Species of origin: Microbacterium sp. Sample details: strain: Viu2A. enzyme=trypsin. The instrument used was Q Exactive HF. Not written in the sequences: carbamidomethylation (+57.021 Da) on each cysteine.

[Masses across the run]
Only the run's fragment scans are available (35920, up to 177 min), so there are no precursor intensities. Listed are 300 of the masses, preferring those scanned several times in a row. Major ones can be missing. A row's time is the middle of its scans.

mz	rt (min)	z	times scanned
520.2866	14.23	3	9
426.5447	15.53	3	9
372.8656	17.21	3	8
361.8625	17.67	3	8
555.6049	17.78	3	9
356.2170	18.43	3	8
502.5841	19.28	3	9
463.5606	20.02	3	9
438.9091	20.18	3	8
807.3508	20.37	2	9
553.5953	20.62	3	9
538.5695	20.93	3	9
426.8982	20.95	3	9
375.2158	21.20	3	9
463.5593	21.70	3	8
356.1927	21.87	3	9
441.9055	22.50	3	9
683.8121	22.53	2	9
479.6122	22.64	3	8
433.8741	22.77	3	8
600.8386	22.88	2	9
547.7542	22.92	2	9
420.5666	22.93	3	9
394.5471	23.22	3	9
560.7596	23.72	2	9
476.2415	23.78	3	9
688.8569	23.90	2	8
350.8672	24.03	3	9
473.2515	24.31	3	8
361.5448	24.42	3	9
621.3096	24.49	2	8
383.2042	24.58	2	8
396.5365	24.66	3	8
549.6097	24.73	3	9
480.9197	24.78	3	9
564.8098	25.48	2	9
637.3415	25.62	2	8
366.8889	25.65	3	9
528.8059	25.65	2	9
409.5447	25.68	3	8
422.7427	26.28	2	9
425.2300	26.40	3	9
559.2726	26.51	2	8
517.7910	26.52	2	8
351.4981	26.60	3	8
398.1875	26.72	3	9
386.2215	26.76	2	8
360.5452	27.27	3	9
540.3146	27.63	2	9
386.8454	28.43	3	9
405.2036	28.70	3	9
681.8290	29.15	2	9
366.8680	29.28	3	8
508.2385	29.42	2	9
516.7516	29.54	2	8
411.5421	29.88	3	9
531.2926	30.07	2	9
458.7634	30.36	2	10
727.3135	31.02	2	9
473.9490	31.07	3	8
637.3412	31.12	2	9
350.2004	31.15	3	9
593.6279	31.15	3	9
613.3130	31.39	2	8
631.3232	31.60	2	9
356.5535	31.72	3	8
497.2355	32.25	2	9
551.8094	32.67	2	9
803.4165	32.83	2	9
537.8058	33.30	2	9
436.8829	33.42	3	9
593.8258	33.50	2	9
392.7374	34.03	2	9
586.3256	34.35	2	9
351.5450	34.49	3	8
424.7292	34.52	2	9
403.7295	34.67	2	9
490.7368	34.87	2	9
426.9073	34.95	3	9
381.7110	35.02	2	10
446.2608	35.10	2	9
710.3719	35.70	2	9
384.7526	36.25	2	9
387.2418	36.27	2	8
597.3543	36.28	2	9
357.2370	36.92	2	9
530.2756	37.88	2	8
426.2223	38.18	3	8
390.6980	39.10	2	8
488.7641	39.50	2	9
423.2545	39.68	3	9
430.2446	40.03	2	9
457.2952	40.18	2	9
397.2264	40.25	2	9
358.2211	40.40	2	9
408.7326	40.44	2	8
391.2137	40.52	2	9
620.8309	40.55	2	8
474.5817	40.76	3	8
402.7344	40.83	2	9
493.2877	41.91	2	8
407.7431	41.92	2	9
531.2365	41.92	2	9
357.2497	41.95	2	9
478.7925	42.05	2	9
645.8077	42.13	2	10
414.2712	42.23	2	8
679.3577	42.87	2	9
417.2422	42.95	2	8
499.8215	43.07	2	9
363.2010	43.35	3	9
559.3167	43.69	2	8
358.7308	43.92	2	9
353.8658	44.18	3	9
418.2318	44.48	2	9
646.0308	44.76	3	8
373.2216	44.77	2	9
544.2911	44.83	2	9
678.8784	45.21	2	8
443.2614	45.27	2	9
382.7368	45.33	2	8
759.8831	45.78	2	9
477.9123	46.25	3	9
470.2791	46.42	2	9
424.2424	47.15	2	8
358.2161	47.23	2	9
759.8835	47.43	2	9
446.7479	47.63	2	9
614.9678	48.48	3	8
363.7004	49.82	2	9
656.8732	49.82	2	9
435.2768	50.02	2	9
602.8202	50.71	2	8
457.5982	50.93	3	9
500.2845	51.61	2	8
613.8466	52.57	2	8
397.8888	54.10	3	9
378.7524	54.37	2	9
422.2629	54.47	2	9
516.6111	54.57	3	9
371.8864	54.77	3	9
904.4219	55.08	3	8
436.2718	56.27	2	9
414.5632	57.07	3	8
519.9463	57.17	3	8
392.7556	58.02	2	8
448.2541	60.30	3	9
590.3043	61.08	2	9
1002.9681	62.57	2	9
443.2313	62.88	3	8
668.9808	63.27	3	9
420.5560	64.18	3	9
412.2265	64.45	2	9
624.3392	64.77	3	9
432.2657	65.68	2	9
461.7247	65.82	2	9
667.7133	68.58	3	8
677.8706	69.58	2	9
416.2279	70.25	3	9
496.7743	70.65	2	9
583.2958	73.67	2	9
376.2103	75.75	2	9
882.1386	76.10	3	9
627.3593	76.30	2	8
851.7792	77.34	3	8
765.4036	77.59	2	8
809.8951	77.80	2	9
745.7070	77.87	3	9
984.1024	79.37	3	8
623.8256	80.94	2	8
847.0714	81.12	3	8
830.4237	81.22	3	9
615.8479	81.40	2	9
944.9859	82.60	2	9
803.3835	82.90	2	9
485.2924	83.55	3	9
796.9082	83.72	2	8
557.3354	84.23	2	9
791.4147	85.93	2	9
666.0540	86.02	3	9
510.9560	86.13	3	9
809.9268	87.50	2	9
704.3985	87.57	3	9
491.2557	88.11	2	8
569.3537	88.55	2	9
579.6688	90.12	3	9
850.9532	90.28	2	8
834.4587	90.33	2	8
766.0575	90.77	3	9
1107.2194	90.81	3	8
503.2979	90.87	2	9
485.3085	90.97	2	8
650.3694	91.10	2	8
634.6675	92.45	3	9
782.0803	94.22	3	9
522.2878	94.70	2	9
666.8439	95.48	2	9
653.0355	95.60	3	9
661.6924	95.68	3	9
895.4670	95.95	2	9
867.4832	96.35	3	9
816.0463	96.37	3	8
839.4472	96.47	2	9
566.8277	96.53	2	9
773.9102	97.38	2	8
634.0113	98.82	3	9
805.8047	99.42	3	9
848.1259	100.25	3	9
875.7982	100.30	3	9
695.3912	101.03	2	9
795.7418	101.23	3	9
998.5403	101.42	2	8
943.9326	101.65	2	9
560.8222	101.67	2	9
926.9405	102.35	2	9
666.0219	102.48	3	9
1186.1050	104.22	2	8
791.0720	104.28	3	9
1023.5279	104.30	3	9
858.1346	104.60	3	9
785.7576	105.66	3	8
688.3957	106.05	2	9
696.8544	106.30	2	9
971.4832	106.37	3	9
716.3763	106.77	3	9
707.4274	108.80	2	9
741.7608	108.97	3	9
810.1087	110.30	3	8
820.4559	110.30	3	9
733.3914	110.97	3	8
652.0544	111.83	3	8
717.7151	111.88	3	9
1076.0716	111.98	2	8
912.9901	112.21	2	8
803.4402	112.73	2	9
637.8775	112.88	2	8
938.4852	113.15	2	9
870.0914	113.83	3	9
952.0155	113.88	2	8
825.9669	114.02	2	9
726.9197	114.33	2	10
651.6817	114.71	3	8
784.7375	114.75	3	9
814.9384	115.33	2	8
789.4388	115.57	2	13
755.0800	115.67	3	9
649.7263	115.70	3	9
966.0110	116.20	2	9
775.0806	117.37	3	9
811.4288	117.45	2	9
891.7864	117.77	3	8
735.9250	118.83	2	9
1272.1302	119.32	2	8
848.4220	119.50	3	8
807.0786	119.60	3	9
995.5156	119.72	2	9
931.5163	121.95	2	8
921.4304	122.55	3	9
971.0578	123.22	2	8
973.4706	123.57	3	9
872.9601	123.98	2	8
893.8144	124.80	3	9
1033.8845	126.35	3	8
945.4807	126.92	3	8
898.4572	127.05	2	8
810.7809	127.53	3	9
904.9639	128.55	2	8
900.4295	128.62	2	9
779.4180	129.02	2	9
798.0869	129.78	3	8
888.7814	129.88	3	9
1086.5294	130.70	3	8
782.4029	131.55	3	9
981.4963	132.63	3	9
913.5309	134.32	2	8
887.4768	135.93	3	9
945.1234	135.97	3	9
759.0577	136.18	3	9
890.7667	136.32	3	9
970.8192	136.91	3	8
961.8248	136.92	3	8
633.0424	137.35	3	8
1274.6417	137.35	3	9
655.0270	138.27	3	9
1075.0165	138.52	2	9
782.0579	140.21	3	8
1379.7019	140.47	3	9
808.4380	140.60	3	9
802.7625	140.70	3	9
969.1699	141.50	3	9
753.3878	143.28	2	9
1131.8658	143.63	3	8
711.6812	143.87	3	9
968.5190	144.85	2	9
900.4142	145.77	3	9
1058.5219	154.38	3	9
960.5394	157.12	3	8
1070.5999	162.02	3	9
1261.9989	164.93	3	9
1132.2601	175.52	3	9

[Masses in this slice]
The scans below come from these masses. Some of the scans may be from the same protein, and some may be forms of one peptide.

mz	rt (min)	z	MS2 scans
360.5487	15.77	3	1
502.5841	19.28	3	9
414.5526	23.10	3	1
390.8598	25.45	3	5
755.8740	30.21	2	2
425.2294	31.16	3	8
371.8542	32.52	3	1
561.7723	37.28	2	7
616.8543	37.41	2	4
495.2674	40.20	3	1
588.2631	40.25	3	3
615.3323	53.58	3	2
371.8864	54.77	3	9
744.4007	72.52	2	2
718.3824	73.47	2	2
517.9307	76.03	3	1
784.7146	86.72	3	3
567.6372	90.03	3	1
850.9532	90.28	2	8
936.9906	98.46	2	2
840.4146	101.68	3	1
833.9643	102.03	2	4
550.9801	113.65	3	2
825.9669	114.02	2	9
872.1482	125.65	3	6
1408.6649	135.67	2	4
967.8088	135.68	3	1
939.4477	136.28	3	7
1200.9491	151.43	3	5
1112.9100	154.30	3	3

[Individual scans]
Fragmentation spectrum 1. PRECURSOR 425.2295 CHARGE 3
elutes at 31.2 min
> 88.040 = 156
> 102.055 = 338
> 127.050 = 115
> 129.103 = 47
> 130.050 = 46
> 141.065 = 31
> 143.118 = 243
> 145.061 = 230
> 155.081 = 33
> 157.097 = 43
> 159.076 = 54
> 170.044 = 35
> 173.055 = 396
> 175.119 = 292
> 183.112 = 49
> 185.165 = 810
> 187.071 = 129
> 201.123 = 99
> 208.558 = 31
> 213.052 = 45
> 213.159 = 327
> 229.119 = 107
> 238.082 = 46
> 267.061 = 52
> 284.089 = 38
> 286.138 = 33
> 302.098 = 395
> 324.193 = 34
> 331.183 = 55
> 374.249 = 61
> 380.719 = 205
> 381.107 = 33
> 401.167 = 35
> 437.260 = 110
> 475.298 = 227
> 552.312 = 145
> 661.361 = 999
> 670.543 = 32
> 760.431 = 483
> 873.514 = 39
Top hit: DGEVLVGETAKR
Probability correct: 99%
Fragment matches: 88.040 a1; 102.055 E immonium; 129.103 VG-CO internal; 145.061 a2; 157.097 VG internal; 159.076 GE-CO internal; 173.055 b2; 175.119 y1; 185.165 VL-CO internal; 187.071 GE internal; 201.123 EV-CO internal; 213.159 VL internal; 229.119 EV internal; 284.089 b3-H2O; 286.138 GEV internal; 302.098 b3; 331.183 y6++; 374.249 y3; 380.719 y7++; 401.167 b4; 437.260 y8++; 475.298 y4; 661.361 y6; 760.431 y7; 873.514 y8

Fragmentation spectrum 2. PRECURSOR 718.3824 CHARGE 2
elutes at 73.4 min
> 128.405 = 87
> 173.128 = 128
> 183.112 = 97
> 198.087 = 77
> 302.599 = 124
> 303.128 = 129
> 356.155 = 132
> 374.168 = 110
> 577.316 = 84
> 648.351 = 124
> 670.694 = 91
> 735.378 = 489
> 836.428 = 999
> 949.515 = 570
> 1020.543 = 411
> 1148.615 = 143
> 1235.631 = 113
Top hit: ISSGAALTSATGMLR
Probability correct: 99%
Fragment matches: 173.128 a2; 183.112 b2-H2O; 303.128 SSGA internal; 577.316 y5; 648.351 y6; 735.378 y7; 836.428 y8; 949.515 y9; 1020.543 y10; 1148.615 y12; 1235.631 y13

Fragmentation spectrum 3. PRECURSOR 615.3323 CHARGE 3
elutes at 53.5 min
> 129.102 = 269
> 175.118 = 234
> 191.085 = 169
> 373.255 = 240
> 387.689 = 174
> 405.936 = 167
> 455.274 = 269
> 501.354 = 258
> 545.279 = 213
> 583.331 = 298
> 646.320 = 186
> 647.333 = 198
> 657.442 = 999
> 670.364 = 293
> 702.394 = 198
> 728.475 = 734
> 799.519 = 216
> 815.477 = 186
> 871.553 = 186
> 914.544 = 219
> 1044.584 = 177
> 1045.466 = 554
Top hit: RGQIQSMEDAAGVKVVR
Probability correct: 99%
Fragment matches: 175.118 y1; 373.255 y3; 455.274 b4; 501.354 y4; 583.331 b5; 657.442 y6; 670.364 b6; 728.475 y7; 799.519 y8; 914.544 y9; 1045.466 b9

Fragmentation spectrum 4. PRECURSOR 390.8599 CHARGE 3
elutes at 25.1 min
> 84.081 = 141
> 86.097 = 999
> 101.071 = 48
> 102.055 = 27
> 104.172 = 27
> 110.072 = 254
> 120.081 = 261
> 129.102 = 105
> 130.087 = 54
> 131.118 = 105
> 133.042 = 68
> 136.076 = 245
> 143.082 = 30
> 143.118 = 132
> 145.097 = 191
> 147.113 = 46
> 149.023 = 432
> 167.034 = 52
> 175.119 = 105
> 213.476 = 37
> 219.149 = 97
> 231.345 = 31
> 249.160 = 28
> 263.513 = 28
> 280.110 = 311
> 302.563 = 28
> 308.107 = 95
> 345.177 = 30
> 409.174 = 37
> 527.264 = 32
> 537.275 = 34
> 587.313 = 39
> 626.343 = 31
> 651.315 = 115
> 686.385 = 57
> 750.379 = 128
Top hit: ICFVNKM(+15.99)DK
Probability correct: 99%
Fragment matches: 84.081 K-NH3 immonium; 86.097 L/I immonium; 120.081 F immonium; 129.102 y1-H2O; 130.087 y1-NH3; 133.042 C(cam) immonium; 147.113 y1; 345.177 y3-CH4SO; 409.174 y3; 537.275 y4; 587.313 y5-CH4SO; 651.315 y5; 686.385 y6-CH4SO; 750.379 y6

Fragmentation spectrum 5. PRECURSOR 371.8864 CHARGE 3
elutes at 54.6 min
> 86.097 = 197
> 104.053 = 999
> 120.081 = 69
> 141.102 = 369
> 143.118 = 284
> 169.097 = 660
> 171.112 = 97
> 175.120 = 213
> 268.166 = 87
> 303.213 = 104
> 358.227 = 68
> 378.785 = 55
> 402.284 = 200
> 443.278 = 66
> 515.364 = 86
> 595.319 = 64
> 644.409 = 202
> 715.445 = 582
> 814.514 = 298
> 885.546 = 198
Top hit: MPAVAELVKR
Probability correct: 99%
Fragment matches: 86.097 L/I immonium; 104.053 M immonium; 141.102 PA-CO internal; 143.118 AV-CO internal; 169.097 PA internal; 171.112 AV internal; 175.120 y1; 268.166 PAV internal; 303.213 y2; 358.227 y6++; 402.284 y3; 443.278 y8++; 515.364 y4; 644.409 y5; 715.445 y6; 814.514 y7; 885.546 y8

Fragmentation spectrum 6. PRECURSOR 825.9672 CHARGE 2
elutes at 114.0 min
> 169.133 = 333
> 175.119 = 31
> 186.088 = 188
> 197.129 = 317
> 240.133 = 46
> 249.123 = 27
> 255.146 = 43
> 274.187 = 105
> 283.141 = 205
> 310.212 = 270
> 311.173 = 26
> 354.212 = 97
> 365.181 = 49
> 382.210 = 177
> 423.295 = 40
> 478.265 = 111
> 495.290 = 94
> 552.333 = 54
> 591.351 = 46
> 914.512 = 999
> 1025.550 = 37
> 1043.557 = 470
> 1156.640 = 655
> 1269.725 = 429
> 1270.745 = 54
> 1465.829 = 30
Top hit: ANPVLLEPLMAVEVR
Probability correct: 98%
Fragment matches: 169.133 PV-CO internal; 175.119 y1; 186.088 b2; 197.129 PV internal; 255.146 a3; 274.187 y2; 283.141 b3; 310.212 PVL internal; 311.173 NPV internal; 354.212 a4; 365.181 b4-NH3; 382.210 b4; 423.295 PVLL internal; 478.265 b5-NH3; 495.290 b5; 591.351 b6-NH3; 914.512 y8; 1025.550 y9-H2O; 1043.557 y9; 1156.640 y10; 1269.725 y11

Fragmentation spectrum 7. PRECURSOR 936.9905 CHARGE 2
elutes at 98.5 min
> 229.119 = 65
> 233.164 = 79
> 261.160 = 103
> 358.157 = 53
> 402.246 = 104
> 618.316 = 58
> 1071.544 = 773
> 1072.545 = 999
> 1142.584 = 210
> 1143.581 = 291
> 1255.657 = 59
Top hit: FLVEELAPATGEVDAVGR
Probability correct: 90%
Fragment matches: 229.119 VE internal; 233.164 a2; 261.160 b2; 402.246 y4; 618.316 b5; 1071.544 y11; 1072.545 y11 isotope; 1142.584 y12; 1143.581 y12 isotope; 1255.657 y13

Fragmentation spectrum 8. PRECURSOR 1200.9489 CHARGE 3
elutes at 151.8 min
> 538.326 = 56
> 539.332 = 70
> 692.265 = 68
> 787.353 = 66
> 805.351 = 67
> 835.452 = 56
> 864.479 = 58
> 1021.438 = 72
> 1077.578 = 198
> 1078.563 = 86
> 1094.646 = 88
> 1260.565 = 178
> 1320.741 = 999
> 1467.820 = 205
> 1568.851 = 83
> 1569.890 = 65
Top hit: DTTTGDTLTDPAAPVVLESM(+15.99)TFPEPVIEVAIEPK via the M+1 peak
Probability correct: 60%
Other candidates: another sequence or form - 40%
Fragment matches: 538.326 PVVLE internal; 539.332 PVVLE internal isotope; 692.265 b7; 787.353 b8-H2O; 805.351 b8; 1021.438 b10; 1094.646 y10; 1260.565 b13; 1320.741 y12; 1467.820 y13; 1568.851 y14

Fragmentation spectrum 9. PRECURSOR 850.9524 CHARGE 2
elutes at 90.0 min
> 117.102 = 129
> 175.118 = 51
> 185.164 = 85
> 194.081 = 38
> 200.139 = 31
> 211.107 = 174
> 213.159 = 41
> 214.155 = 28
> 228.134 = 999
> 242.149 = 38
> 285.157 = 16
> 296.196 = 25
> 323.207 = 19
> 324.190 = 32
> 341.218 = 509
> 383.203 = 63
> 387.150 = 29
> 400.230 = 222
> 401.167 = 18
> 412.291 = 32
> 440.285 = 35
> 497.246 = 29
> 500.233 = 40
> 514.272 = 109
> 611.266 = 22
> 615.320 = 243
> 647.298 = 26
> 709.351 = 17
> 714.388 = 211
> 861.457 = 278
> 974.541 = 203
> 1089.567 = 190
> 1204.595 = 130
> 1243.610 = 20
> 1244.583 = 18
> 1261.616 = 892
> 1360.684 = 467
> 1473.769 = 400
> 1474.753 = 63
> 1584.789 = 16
Top hit: VQLVGDDLFVTNPQR
Probability correct: 99%
Fragment matches: 175.118 y1; 185.164 LV-CO internal; 200.139 a2; 211.107 b2-NH3; 213.159 LV internal; 214.155 QL-CO internal; 228.134 b2; 242.149 QL internal; 323.207 b3-H2O; 324.190 b3-NH3; 341.218 b3; 383.203 y3-NH3; 387.150 VGDD internal; 400.230 y3; 401.167 GDDL internal; 412.291 a4; 440.285 b4; 497.246 y4-NH3; 514.272 y4; 615.320 y5; 709.351 b7-H2O; 714.388 y6; 861.457 y7; 974.541 y8; 1089.567 y9; 1204.595 y10; 1243.610 y11-H2O; 1244.583 y11-NH3; 1261.616 y11; 1360.684 y12; 1473.769 y13; 1584.789 y14-NH3

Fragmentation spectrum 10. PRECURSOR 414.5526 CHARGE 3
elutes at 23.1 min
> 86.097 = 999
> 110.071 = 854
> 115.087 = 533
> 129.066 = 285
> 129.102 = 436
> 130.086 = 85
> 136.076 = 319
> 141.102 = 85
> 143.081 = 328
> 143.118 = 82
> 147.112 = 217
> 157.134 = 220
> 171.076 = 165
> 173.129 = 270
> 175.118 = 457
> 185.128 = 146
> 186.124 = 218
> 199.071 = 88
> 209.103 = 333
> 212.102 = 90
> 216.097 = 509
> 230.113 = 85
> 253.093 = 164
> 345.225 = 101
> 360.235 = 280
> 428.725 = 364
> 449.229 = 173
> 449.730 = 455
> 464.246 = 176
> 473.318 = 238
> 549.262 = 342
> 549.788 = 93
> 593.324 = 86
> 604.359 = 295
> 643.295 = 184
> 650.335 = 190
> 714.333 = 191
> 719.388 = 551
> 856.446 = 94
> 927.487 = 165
Top hit: TNVAHDMLGRK
Probability correct: 99%
Fragment matches: 86.097 L/I immonium; 110.071 H immonium; 129.102 y1-H2O; 130.086 y1-NH3; 147.112 y1; 199.071 b2-NH3; 209.103 AH internal; 216.097 b2; 253.093 HD internal; 360.235 y3; 428.725 y7++; 464.246 y8++; 473.318 y4; 604.359 y5; 719.388 y6; 856.446 y7; 927.487 y8

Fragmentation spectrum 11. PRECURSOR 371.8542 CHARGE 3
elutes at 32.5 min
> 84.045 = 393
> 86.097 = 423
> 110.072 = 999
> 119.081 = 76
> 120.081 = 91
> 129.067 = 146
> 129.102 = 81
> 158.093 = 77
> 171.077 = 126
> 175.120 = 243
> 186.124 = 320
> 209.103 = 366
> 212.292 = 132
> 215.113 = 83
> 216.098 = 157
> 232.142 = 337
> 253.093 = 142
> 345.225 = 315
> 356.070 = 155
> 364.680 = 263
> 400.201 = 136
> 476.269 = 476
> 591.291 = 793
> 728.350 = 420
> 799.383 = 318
Relative to scan 10, the neutral mass is about 128.10 Da lighter. Recurring here: scan 10's b2. Moved by the same mass: that scan's y3 to 232.142 (y2 here), y4 to 345.225 (y3 here), y5 to 476.269 (y4 here), y6 to 591.291 (y5 here), y7 to 728.350 (y6 here).
Top hit: TNVAHDMLGR
Probability correct: 99%
Fragment matches: 86.097 L/I immonium; 110.072 H immonium; 158.093 y1-NH3; 175.120 y1; 209.103 AH internal; 215.113 y2-NH3; 216.098 b2; 232.142 y2; 253.093 HD internal; 345.225 y3; 364.680 y6++; 400.201 y7++; 476.269 y4; 591.291 y5; 728.350 y6; 799.383 y7

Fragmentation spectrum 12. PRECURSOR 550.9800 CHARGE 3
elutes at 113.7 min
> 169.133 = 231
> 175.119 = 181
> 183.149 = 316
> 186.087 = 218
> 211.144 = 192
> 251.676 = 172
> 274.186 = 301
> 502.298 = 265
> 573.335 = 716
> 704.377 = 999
The same neutral mass as scan 6, in a different charge state and at about the same time. Recurring here: scan 6's b2, y1 and y2.
Top hit: ANPVLLEPLMAVEVR
Probability correct: 90%
Fragment matches: 175.119 y1; 183.149 PL-CO internal; 186.087 b2; 211.144 PL internal; 274.186 y2; 502.298 y4; 573.335 y5; 704.377 y6

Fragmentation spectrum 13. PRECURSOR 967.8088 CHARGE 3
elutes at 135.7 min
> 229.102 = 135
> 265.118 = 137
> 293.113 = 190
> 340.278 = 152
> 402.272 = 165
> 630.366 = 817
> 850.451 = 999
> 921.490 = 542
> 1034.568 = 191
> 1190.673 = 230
Top hit: EYIGSIDAGFQDAMNVGVLAGYPMVGVK
Probability correct: 90%
Fragment matches: 229.102 PM internal; 265.118 a2; 293.113 b2; 402.272 y4; 630.366 y6; 850.451 y8; 921.490 y9; 1034.568 y10; 1190.673 y12

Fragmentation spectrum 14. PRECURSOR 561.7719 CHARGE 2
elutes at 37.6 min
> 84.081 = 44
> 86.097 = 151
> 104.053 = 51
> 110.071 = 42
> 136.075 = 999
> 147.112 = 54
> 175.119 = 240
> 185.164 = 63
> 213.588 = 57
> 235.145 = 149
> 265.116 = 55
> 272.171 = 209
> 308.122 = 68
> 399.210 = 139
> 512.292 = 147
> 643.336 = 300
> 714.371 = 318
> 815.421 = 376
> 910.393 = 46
Top hit: SGYTAMLSHR
Probability correct: 99%
Fragment matches: 86.097 L/I immonium; 104.053 M immonium; 110.071 H immonium; 136.075 Y immonium; 175.119 y1; 265.116 YT internal; 308.122 b3; 399.210 y3; 512.292 y4; 643.336 y5; 714.371 y6; 815.421 y7

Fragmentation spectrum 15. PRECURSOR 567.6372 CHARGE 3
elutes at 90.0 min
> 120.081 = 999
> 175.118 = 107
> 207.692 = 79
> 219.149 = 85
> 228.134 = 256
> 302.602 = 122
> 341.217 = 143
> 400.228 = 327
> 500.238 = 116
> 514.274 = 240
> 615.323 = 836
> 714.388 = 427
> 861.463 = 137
The same neutral mass as scan 9, in a different charge state and at about the same time. Recurring here: that scan's b2, b3, y1, y3, y4, y5, y6 and y7.
Top hit: VQLVGDDLFVTNPQR
Probability correct: 99%
Fragment matches: 120.081 F immonium; 175.118 y1; 228.134 b2; 341.217 b3; 400.228 y3; 514.274 y4; 615.323 y5; 714.388 y6; 861.463 y7

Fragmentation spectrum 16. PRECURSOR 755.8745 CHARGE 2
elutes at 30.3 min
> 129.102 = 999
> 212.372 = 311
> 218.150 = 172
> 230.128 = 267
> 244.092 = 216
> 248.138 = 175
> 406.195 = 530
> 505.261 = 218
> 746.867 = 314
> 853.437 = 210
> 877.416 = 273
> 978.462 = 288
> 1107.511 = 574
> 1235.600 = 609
Top hit: QFKETTGVDVSGDK
Probability correct: 90%
Fragment matches: 129.102 y1-H2O; 248.138 a2; 406.195 y4; 505.261 y5; 746.867 prec-H2O++; 877.416 y9; 978.462 y10; 1107.511 y11; 1235.600 y12

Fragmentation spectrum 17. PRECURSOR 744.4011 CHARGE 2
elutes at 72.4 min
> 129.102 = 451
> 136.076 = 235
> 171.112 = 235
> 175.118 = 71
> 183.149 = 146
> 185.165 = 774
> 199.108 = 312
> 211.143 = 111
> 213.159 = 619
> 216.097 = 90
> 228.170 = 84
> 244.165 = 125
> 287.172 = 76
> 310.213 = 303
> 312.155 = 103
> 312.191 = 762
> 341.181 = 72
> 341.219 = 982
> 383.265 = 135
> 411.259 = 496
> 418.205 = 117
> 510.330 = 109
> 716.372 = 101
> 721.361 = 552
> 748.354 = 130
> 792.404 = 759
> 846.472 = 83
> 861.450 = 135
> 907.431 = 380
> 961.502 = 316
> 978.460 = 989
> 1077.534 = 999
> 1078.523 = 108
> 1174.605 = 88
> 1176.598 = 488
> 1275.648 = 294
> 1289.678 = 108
Top hit: TPIVVADAPGFASSR
Probability correct: 90%
Fragment matches: 171.112 a2; 175.118 y1; 183.149 PI-CO internal; 199.108 b2; 211.143 PI internal; 310.213 PIV internal; 312.191 b3; 383.265 a4; 411.259 b4; 510.330 b5; 721.361 y7; 792.404 y8; 846.472 b9-H2O; 907.431 y9; 978.460 y10; 1077.534 y11; 1176.598 y12; 1289.678 y13
Probably co-isolated: VLTGGVDASALYPPK, 2+, precursor 744.41. Ions: 213.159 b2; 244.165 y2; 341.219 y3; 961.502 y9; 1174.605 y12; 1275.648 y13

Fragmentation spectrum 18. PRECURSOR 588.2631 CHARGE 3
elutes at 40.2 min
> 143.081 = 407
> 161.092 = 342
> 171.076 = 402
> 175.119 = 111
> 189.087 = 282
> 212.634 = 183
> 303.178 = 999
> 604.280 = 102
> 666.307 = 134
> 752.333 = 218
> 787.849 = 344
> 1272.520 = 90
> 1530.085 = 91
Top hit: STAGDNRLGGDDWDQR
Probability correct: 90%
Fragment matches: 161.092 a2; 171.076 b2-H2O; 175.119 y1; 189.087 b2; 303.178 y2; 604.280 y4; 666.307 y11++; 752.333 y13++; 787.849 y14++

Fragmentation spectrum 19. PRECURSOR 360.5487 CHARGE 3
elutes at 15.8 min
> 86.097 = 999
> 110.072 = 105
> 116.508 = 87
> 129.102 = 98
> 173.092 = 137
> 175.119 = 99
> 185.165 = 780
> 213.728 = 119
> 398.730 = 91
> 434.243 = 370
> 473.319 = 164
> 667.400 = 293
Top hit: LVAEGHLGRK
Probability correct: 90%
Fragment matches: 86.097 L/I immonium; 110.072 H immonium; 129.102 y1-H2O; 185.165 a2; 398.730 y7++; 434.243 y8++; 473.319 y4; 667.400 y6

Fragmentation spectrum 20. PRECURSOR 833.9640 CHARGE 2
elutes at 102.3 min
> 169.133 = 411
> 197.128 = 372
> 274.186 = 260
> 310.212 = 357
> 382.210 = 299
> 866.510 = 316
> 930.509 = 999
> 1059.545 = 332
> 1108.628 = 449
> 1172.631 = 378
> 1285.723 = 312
Against scan 6, the neutral mass is about 15.99 Da heavier. Shared peaks include scan 6's b4 and y2. Shifted by that mass: scan 6's y8 to 930.509, y9 to 1059.545, y10 to 1172.631, y11 to 1285.723.
Top hit: ANPVLLEPLM(+15.99)AVEVR
Probability correct: 90%
Fragment matches: 169.133 PV-CO internal; 197.128 PV internal; 274.186 y2; 310.212 PVL internal; 382.210 b4; 866.510 y8-CH4SO; 930.509 y8; 1059.545 y9; 1172.631 y10; 1285.723 y11

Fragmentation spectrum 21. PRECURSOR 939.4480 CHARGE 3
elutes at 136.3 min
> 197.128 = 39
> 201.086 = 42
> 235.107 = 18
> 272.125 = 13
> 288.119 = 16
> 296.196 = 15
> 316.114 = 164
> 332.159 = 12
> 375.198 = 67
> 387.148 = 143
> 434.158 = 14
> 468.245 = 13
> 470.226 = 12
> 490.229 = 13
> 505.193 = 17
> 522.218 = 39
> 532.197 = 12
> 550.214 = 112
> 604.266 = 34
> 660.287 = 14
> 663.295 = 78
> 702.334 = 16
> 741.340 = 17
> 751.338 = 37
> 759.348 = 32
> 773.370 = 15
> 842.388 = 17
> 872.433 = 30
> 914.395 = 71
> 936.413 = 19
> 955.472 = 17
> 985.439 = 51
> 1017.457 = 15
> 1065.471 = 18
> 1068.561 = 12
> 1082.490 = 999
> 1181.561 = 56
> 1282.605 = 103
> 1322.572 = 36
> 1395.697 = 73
Top hit: DAEAYLGDTVTDAVITVPAYFNDAER
Probability correct: 99%
Fragment matches: 197.128 VP internal; 201.086 AE internal; 235.107 AY internal; 272.125 AEA internal; 288.119 a3; 316.114 b3; 332.159 PAY internal; 375.198 y3; 387.148 b4; 490.229 y4; 522.218 a5; 532.197 b5-H2O; 550.214 b5; 604.266 y5; 663.295 b6; 751.338 y6; 914.395 y7; 985.439 y8; 1017.457 b10-H2O; 1065.471 y9-NH3; 1082.490 y9; 1181.561 y10; 1282.605 y11; 1322.572 b13; 1395.697 y12

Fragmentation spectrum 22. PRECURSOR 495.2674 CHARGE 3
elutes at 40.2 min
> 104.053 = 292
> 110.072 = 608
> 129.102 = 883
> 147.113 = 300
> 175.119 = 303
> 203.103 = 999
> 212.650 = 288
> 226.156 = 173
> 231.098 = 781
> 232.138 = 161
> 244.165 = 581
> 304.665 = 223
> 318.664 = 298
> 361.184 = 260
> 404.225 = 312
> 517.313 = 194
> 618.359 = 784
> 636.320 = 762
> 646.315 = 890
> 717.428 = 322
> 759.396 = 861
Top hit: LRDGGHMVTIATGR
Probability correct: 99%
Fragment matches: 104.053 M immonium; 110.072 H immonium; 175.119 y1; 232.138 y2; 318.664 b6++; 404.225 y4; 517.313 y5; 618.359 y6; 636.320 b6; 717.428 y7

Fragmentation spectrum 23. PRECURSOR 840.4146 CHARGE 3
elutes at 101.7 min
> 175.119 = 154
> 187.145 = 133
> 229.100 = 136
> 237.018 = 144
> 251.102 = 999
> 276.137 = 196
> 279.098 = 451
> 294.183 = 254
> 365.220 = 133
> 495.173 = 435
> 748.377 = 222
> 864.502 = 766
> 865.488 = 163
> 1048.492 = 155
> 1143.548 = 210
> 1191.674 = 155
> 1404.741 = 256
Top hit: DYDTIIERHPDANDPFAALAFK
Probability correct: 90%
Fragment matches: 251.102 a2; 279.098 b2; 294.183 y2; 365.220 y3; 495.173 b4; 748.377 y14-H2O++; 864.502 y8; 1143.548 b9

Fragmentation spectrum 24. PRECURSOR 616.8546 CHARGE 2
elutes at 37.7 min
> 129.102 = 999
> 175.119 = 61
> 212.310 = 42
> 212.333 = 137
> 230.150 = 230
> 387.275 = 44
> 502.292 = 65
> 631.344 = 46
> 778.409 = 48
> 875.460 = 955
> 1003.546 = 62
Top hit: TKKPFEDVIR
Probability correct: 99%
Fragment matches: 175.119 y1; 230.150 b2; 387.275 y3; 502.292 y4; 631.344 y5; 778.409 y6; 875.460 y7; 1003.546 y8

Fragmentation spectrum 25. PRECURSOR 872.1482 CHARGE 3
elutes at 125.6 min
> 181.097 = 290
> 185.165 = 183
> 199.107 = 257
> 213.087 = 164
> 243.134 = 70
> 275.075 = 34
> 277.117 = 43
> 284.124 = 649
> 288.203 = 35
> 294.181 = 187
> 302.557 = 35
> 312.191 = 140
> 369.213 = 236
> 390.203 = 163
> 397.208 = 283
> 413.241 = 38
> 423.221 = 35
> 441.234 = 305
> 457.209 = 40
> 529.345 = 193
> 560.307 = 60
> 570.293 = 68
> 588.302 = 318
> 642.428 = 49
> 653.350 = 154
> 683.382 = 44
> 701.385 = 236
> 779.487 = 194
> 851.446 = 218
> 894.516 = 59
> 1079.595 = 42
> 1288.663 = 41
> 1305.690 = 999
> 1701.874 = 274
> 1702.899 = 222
Top hit: LVPTLEFIPDALPENADHIGALLR
Probability correct: 90%
Fragment matches: 181.097 PT-H2O internal; 185.165 a2; 199.107 PT internal; 213.087 PD internal; 243.134 LE internal; 277.117 EF internal; 284.124 PDA internal; 288.203 y2; 294.181 PTL-H2O internal; 312.191 PTL internal; 390.203 LEF internal; 397.208 IPDA internal; 441.234 PTLE internal; 529.345 y5; 588.302 PTLEF internal; 642.428 y6; 653.350 y12++; 701.385 y13-NH3++; 779.487 y7; 851.446 y16++; 894.516 y8; 1079.595 y10; 1288.663 y12-NH3; 1305.690 y12; 1701.874 y16; 1702.899 b16-H2O

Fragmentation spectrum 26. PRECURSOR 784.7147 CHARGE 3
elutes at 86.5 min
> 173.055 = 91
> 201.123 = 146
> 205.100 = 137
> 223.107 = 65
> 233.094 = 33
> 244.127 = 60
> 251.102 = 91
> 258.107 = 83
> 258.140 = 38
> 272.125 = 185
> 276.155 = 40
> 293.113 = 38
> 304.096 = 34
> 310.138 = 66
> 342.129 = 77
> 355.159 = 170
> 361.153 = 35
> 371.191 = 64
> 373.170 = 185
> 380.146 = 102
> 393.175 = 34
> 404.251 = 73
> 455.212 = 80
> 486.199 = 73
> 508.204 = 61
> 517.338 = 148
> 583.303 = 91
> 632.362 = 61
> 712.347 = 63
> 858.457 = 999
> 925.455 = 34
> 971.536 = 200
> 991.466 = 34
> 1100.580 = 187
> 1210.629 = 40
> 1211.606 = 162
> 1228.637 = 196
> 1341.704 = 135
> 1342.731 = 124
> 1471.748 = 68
Top hit: GDVTMGASYEIQEIPEDLKEK
Probability correct: 99%
Fragment matches: 173.055 b2; 201.123 VT internal; 205.100 TM-CO internal; 223.107 SY-CO internal; 233.094 TM internal; 244.127 a3; 251.102 SY internal; 258.107 QE internal; 258.140 y2-H2O; 272.125 b3; 276.155 y2; 293.113 YE internal; 342.129 PED internal; 355.159 b4-H2O; 361.153 TMGA internal; 371.191 EIQ internal; 373.170 b4; 380.146 SYE internal; 404.251 y3; 455.212 IPED internal; 486.199 b5-H2O; 517.338 y4; 583.303 PEDLK internal; 632.362 y5; 712.347 PEDLKE internal; 858.457 y7; 971.536 y8; 1100.580 y9; 1210.629 y10-H2O; 1211.606 y10-NH3; 1228.637 y10; 1341.704 y11

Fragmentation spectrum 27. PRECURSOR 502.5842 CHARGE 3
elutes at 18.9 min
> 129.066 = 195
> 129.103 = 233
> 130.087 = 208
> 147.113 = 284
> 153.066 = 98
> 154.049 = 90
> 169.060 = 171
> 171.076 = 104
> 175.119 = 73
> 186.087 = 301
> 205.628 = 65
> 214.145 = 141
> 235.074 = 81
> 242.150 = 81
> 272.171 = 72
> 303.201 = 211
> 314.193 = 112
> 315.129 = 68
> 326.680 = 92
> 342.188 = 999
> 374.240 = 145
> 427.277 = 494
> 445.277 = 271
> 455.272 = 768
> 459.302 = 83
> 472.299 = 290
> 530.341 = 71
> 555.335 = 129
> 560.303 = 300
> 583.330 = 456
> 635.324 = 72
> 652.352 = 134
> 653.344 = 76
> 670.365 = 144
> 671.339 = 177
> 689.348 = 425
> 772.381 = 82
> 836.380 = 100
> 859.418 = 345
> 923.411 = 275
Relative to scan 3, this peptide measures about 338.24 Da lighter. Recurring here: scan 3's b4, b5 and b6.
Top hit: RGQIQSM(+15.99)EDAAGVK
Probability correct: 99%
Fragment matches: 129.066 AG internal; 129.103 y1-H2O; 130.087 y1-NH3; 147.113 y1; 186.087 GQ internal; 235.074 SM(+15.99) internal; 242.150 QI internal; 303.201 y3; 314.193 a3; 315.129 DAAG internal; 326.680 b6-H2O++; 342.188 b3; 374.240 y4; 427.277 a4; 445.277 y5; 455.272 b4; 555.335 a5; 560.303 y6; 583.330 b5; 652.352 b6-H2O; 670.365 b6; 671.339 y7-H2O; 689.348 y7; 772.381 y8-CH4SO; 836.380 y8; 859.418 y9-CH4SO; 923.411 y9

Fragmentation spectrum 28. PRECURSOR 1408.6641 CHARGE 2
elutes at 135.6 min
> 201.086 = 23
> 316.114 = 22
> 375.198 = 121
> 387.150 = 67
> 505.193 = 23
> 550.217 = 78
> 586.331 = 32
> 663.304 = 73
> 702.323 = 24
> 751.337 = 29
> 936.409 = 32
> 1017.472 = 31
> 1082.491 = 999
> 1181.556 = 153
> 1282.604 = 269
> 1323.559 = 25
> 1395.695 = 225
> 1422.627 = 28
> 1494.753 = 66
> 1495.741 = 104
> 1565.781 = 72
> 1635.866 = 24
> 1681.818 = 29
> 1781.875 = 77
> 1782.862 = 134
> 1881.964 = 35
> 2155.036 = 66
Same neutral mass as scan 21, in a different charge state. Shared peaks include scan 21's b5, b6, y3, y6, y9, y10, y11 and y12.
Top hit: DAEAYLGDTVTDAVITVPAYFNDAER
Probability correct: 99%
Fragment matches: 201.086 AE internal; 316.114 b3; 375.198 y3; 387.150 b4; 550.217 b5; 663.304 b6; 751.337 y6; 936.409 b9; 1082.491 y9; 1181.556 y10; 1282.604 y11; 1395.695 y12; 1494.753 y13; 1565.781 y14; 1781.875 y16

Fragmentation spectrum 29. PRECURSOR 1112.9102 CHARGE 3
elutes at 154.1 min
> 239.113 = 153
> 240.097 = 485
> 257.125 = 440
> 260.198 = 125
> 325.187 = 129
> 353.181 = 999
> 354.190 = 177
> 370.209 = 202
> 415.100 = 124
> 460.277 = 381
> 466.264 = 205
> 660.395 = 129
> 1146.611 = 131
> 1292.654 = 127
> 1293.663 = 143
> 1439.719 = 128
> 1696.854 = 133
Top hit: QQLLETVAETDDALLEKFFGGEELTVAEIK
Probability correct: 90%
Fragment matches: 239.113 b2-H2O; 240.097 b2-NH3; 257.125 b2; 260.198 y2; 353.181 b3-NH3; 370.209 b3; 460.277 y4; 466.264 b4-NH3; 660.395 y6; 1292.654 y12; 1293.663 y12 isotope; 1439.719 y13; 1696.854 y15

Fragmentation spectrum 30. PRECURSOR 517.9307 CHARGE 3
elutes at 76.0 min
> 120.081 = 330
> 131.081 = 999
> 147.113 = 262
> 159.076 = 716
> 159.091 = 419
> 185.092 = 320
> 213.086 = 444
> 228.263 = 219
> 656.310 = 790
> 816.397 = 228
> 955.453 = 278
Top hit: GTPDLLDAISEHQR
Probability correct: 60%
Other candidates: another sequence or form - 40%
Fragment matches: 131.081 a2; 159.076 b2; 185.092 PD-CO internal; 213.086 PD internal; 656.310 y5; 955.453 y8

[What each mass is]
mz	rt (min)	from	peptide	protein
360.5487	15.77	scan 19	LVAEGHLGRK	3-hydroxyacyl-CoA dehydrogenase family protein (A0AAJ6AQP4)
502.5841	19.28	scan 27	RGQIQSM(+15.99)EDAAGVK	fusA
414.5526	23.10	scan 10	TNVAHDMLGRK	atpB
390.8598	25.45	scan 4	ICFVNKM(+15.99)DK	fusA
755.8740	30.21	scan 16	QFKETTGVDVSGDK	dnaK
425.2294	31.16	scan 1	DGEVLVGETAKR	dnaK
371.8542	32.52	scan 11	TNVAHDMLGR	atpB
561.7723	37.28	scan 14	SGYTAMLSHR	eno
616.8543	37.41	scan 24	TKKPFEDVIR	dnaK
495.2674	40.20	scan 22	LRDGGHMVTIATGR	HAD family phosphatase (A0AAD3X0W6)
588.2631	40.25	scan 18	STAGDNRLGGDDWDQR	dnaK
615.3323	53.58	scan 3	RGQIQSMEDAAGVKVVR	fusA
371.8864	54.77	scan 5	MPAVAELVKR	dnaK
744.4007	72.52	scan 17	TPIVVADAPGFASSR	3-hydroxyacyl-CoA dehydrogenase family protein (A0AAJ6AQP4)
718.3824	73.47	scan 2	ISSGAALTSATGMLR	rbfA
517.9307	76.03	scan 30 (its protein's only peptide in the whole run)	GTPDLLDAISEHQR (uncertain)	Aminotransferase (A0A4Y4B7R7), if the peptide is right (rests on one peptide)
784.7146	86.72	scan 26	GDVTMGASYEIQEIPEDLKEK	fusA
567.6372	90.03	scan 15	VQLVGDDLFVTNPQR	eno
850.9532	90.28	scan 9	VQLVGDDLFVTNPQR	eno
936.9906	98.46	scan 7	FLVEELAPATGEVDAVGR	DUF885 domain-containing protein (A0A4Y4B987)
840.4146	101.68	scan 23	DYDTIIERHPDANDPFAALAFK	fusA
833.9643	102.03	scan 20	ANPVLLEPLM(+15.99)AVEVR	fusA
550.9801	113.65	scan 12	ANPVLLEPLMAVEVR	fusA
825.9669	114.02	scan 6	ANPVLLEPLMAVEVR	fusA
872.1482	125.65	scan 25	LVPTLEFIPDALPENADHIGALLR	rbfA
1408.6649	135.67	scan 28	DAEAYLGDTVTDAVITVPAYFNDAER	dnaK
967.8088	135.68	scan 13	EYIGSIDAGFQDAMNVGVLAGYPMVGVK	fusA
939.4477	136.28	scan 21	DAEAYLGDTVTDAVITVPAYFNDAER	dnaK
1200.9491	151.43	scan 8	DTTTGDTLTDPAAPVVLESM(+15.99)TFPEPVIEVAIEPK via the M+1 peak (uncertain)	fusA, if the peptide is right
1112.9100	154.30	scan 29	QQLLETVAETDDALLEKFFGGEELTVAEIK	fusA

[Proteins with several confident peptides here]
- Scans 1, 5, 16, 18, 21, 24 and 28: 6 peptides of Molecular chaperone DnaK (dnaK, A0ACD4B5A9, Microbacterium maritypicum). These scans cover residues 45-56, 102-127, 196-211, 219-232, 292-301 and 322-331 of its 621 residues.
- Scans 2 and 25: 2 peptides of 30S ribosome-binding factor RbfA (rbfA, A0ACD4B1Y6, Microbacterium maritypicum). These scans cover residues 61-75 and 86-109 of its 141 residues.
- Scans 3, 4, 6, 12, 13, 20, 23, 26, 27 and 29: 8 peptides of Elongation factor G (fusA, A0A4Y4B0X9, Microbacterium maritypicum). These scans cover residues 133-141, 194-214, 220-249, 302-323, 547-574, 607-621 and 638-654 of its 704 residues. Scan 8 may belong here too.
- Scans 9, 14 and 15: 2 peptides of Phosphopyruvate hydratase (eno, A0ACD4B373, Microbacterium maritypicum). These scans cover residues 305-319 and 355-364 of its 426 residues.
- Scans 10 and 11: 2 peptides of ATP synthase subunit a (atpB, A0AAD3X6T8, Microbacterium maritypicum). These scans cover residues 88-98 of its 272 residues.
- Scans 17 and 19: 2 peptides of 3-hydroxyacyl-CoA dehydrogenase family protein (PWF71_05105, A0AAJ6AQP4, Microbacterium maritypicum). These scans cover residues 182-196 and 269-278 of its 289 residues.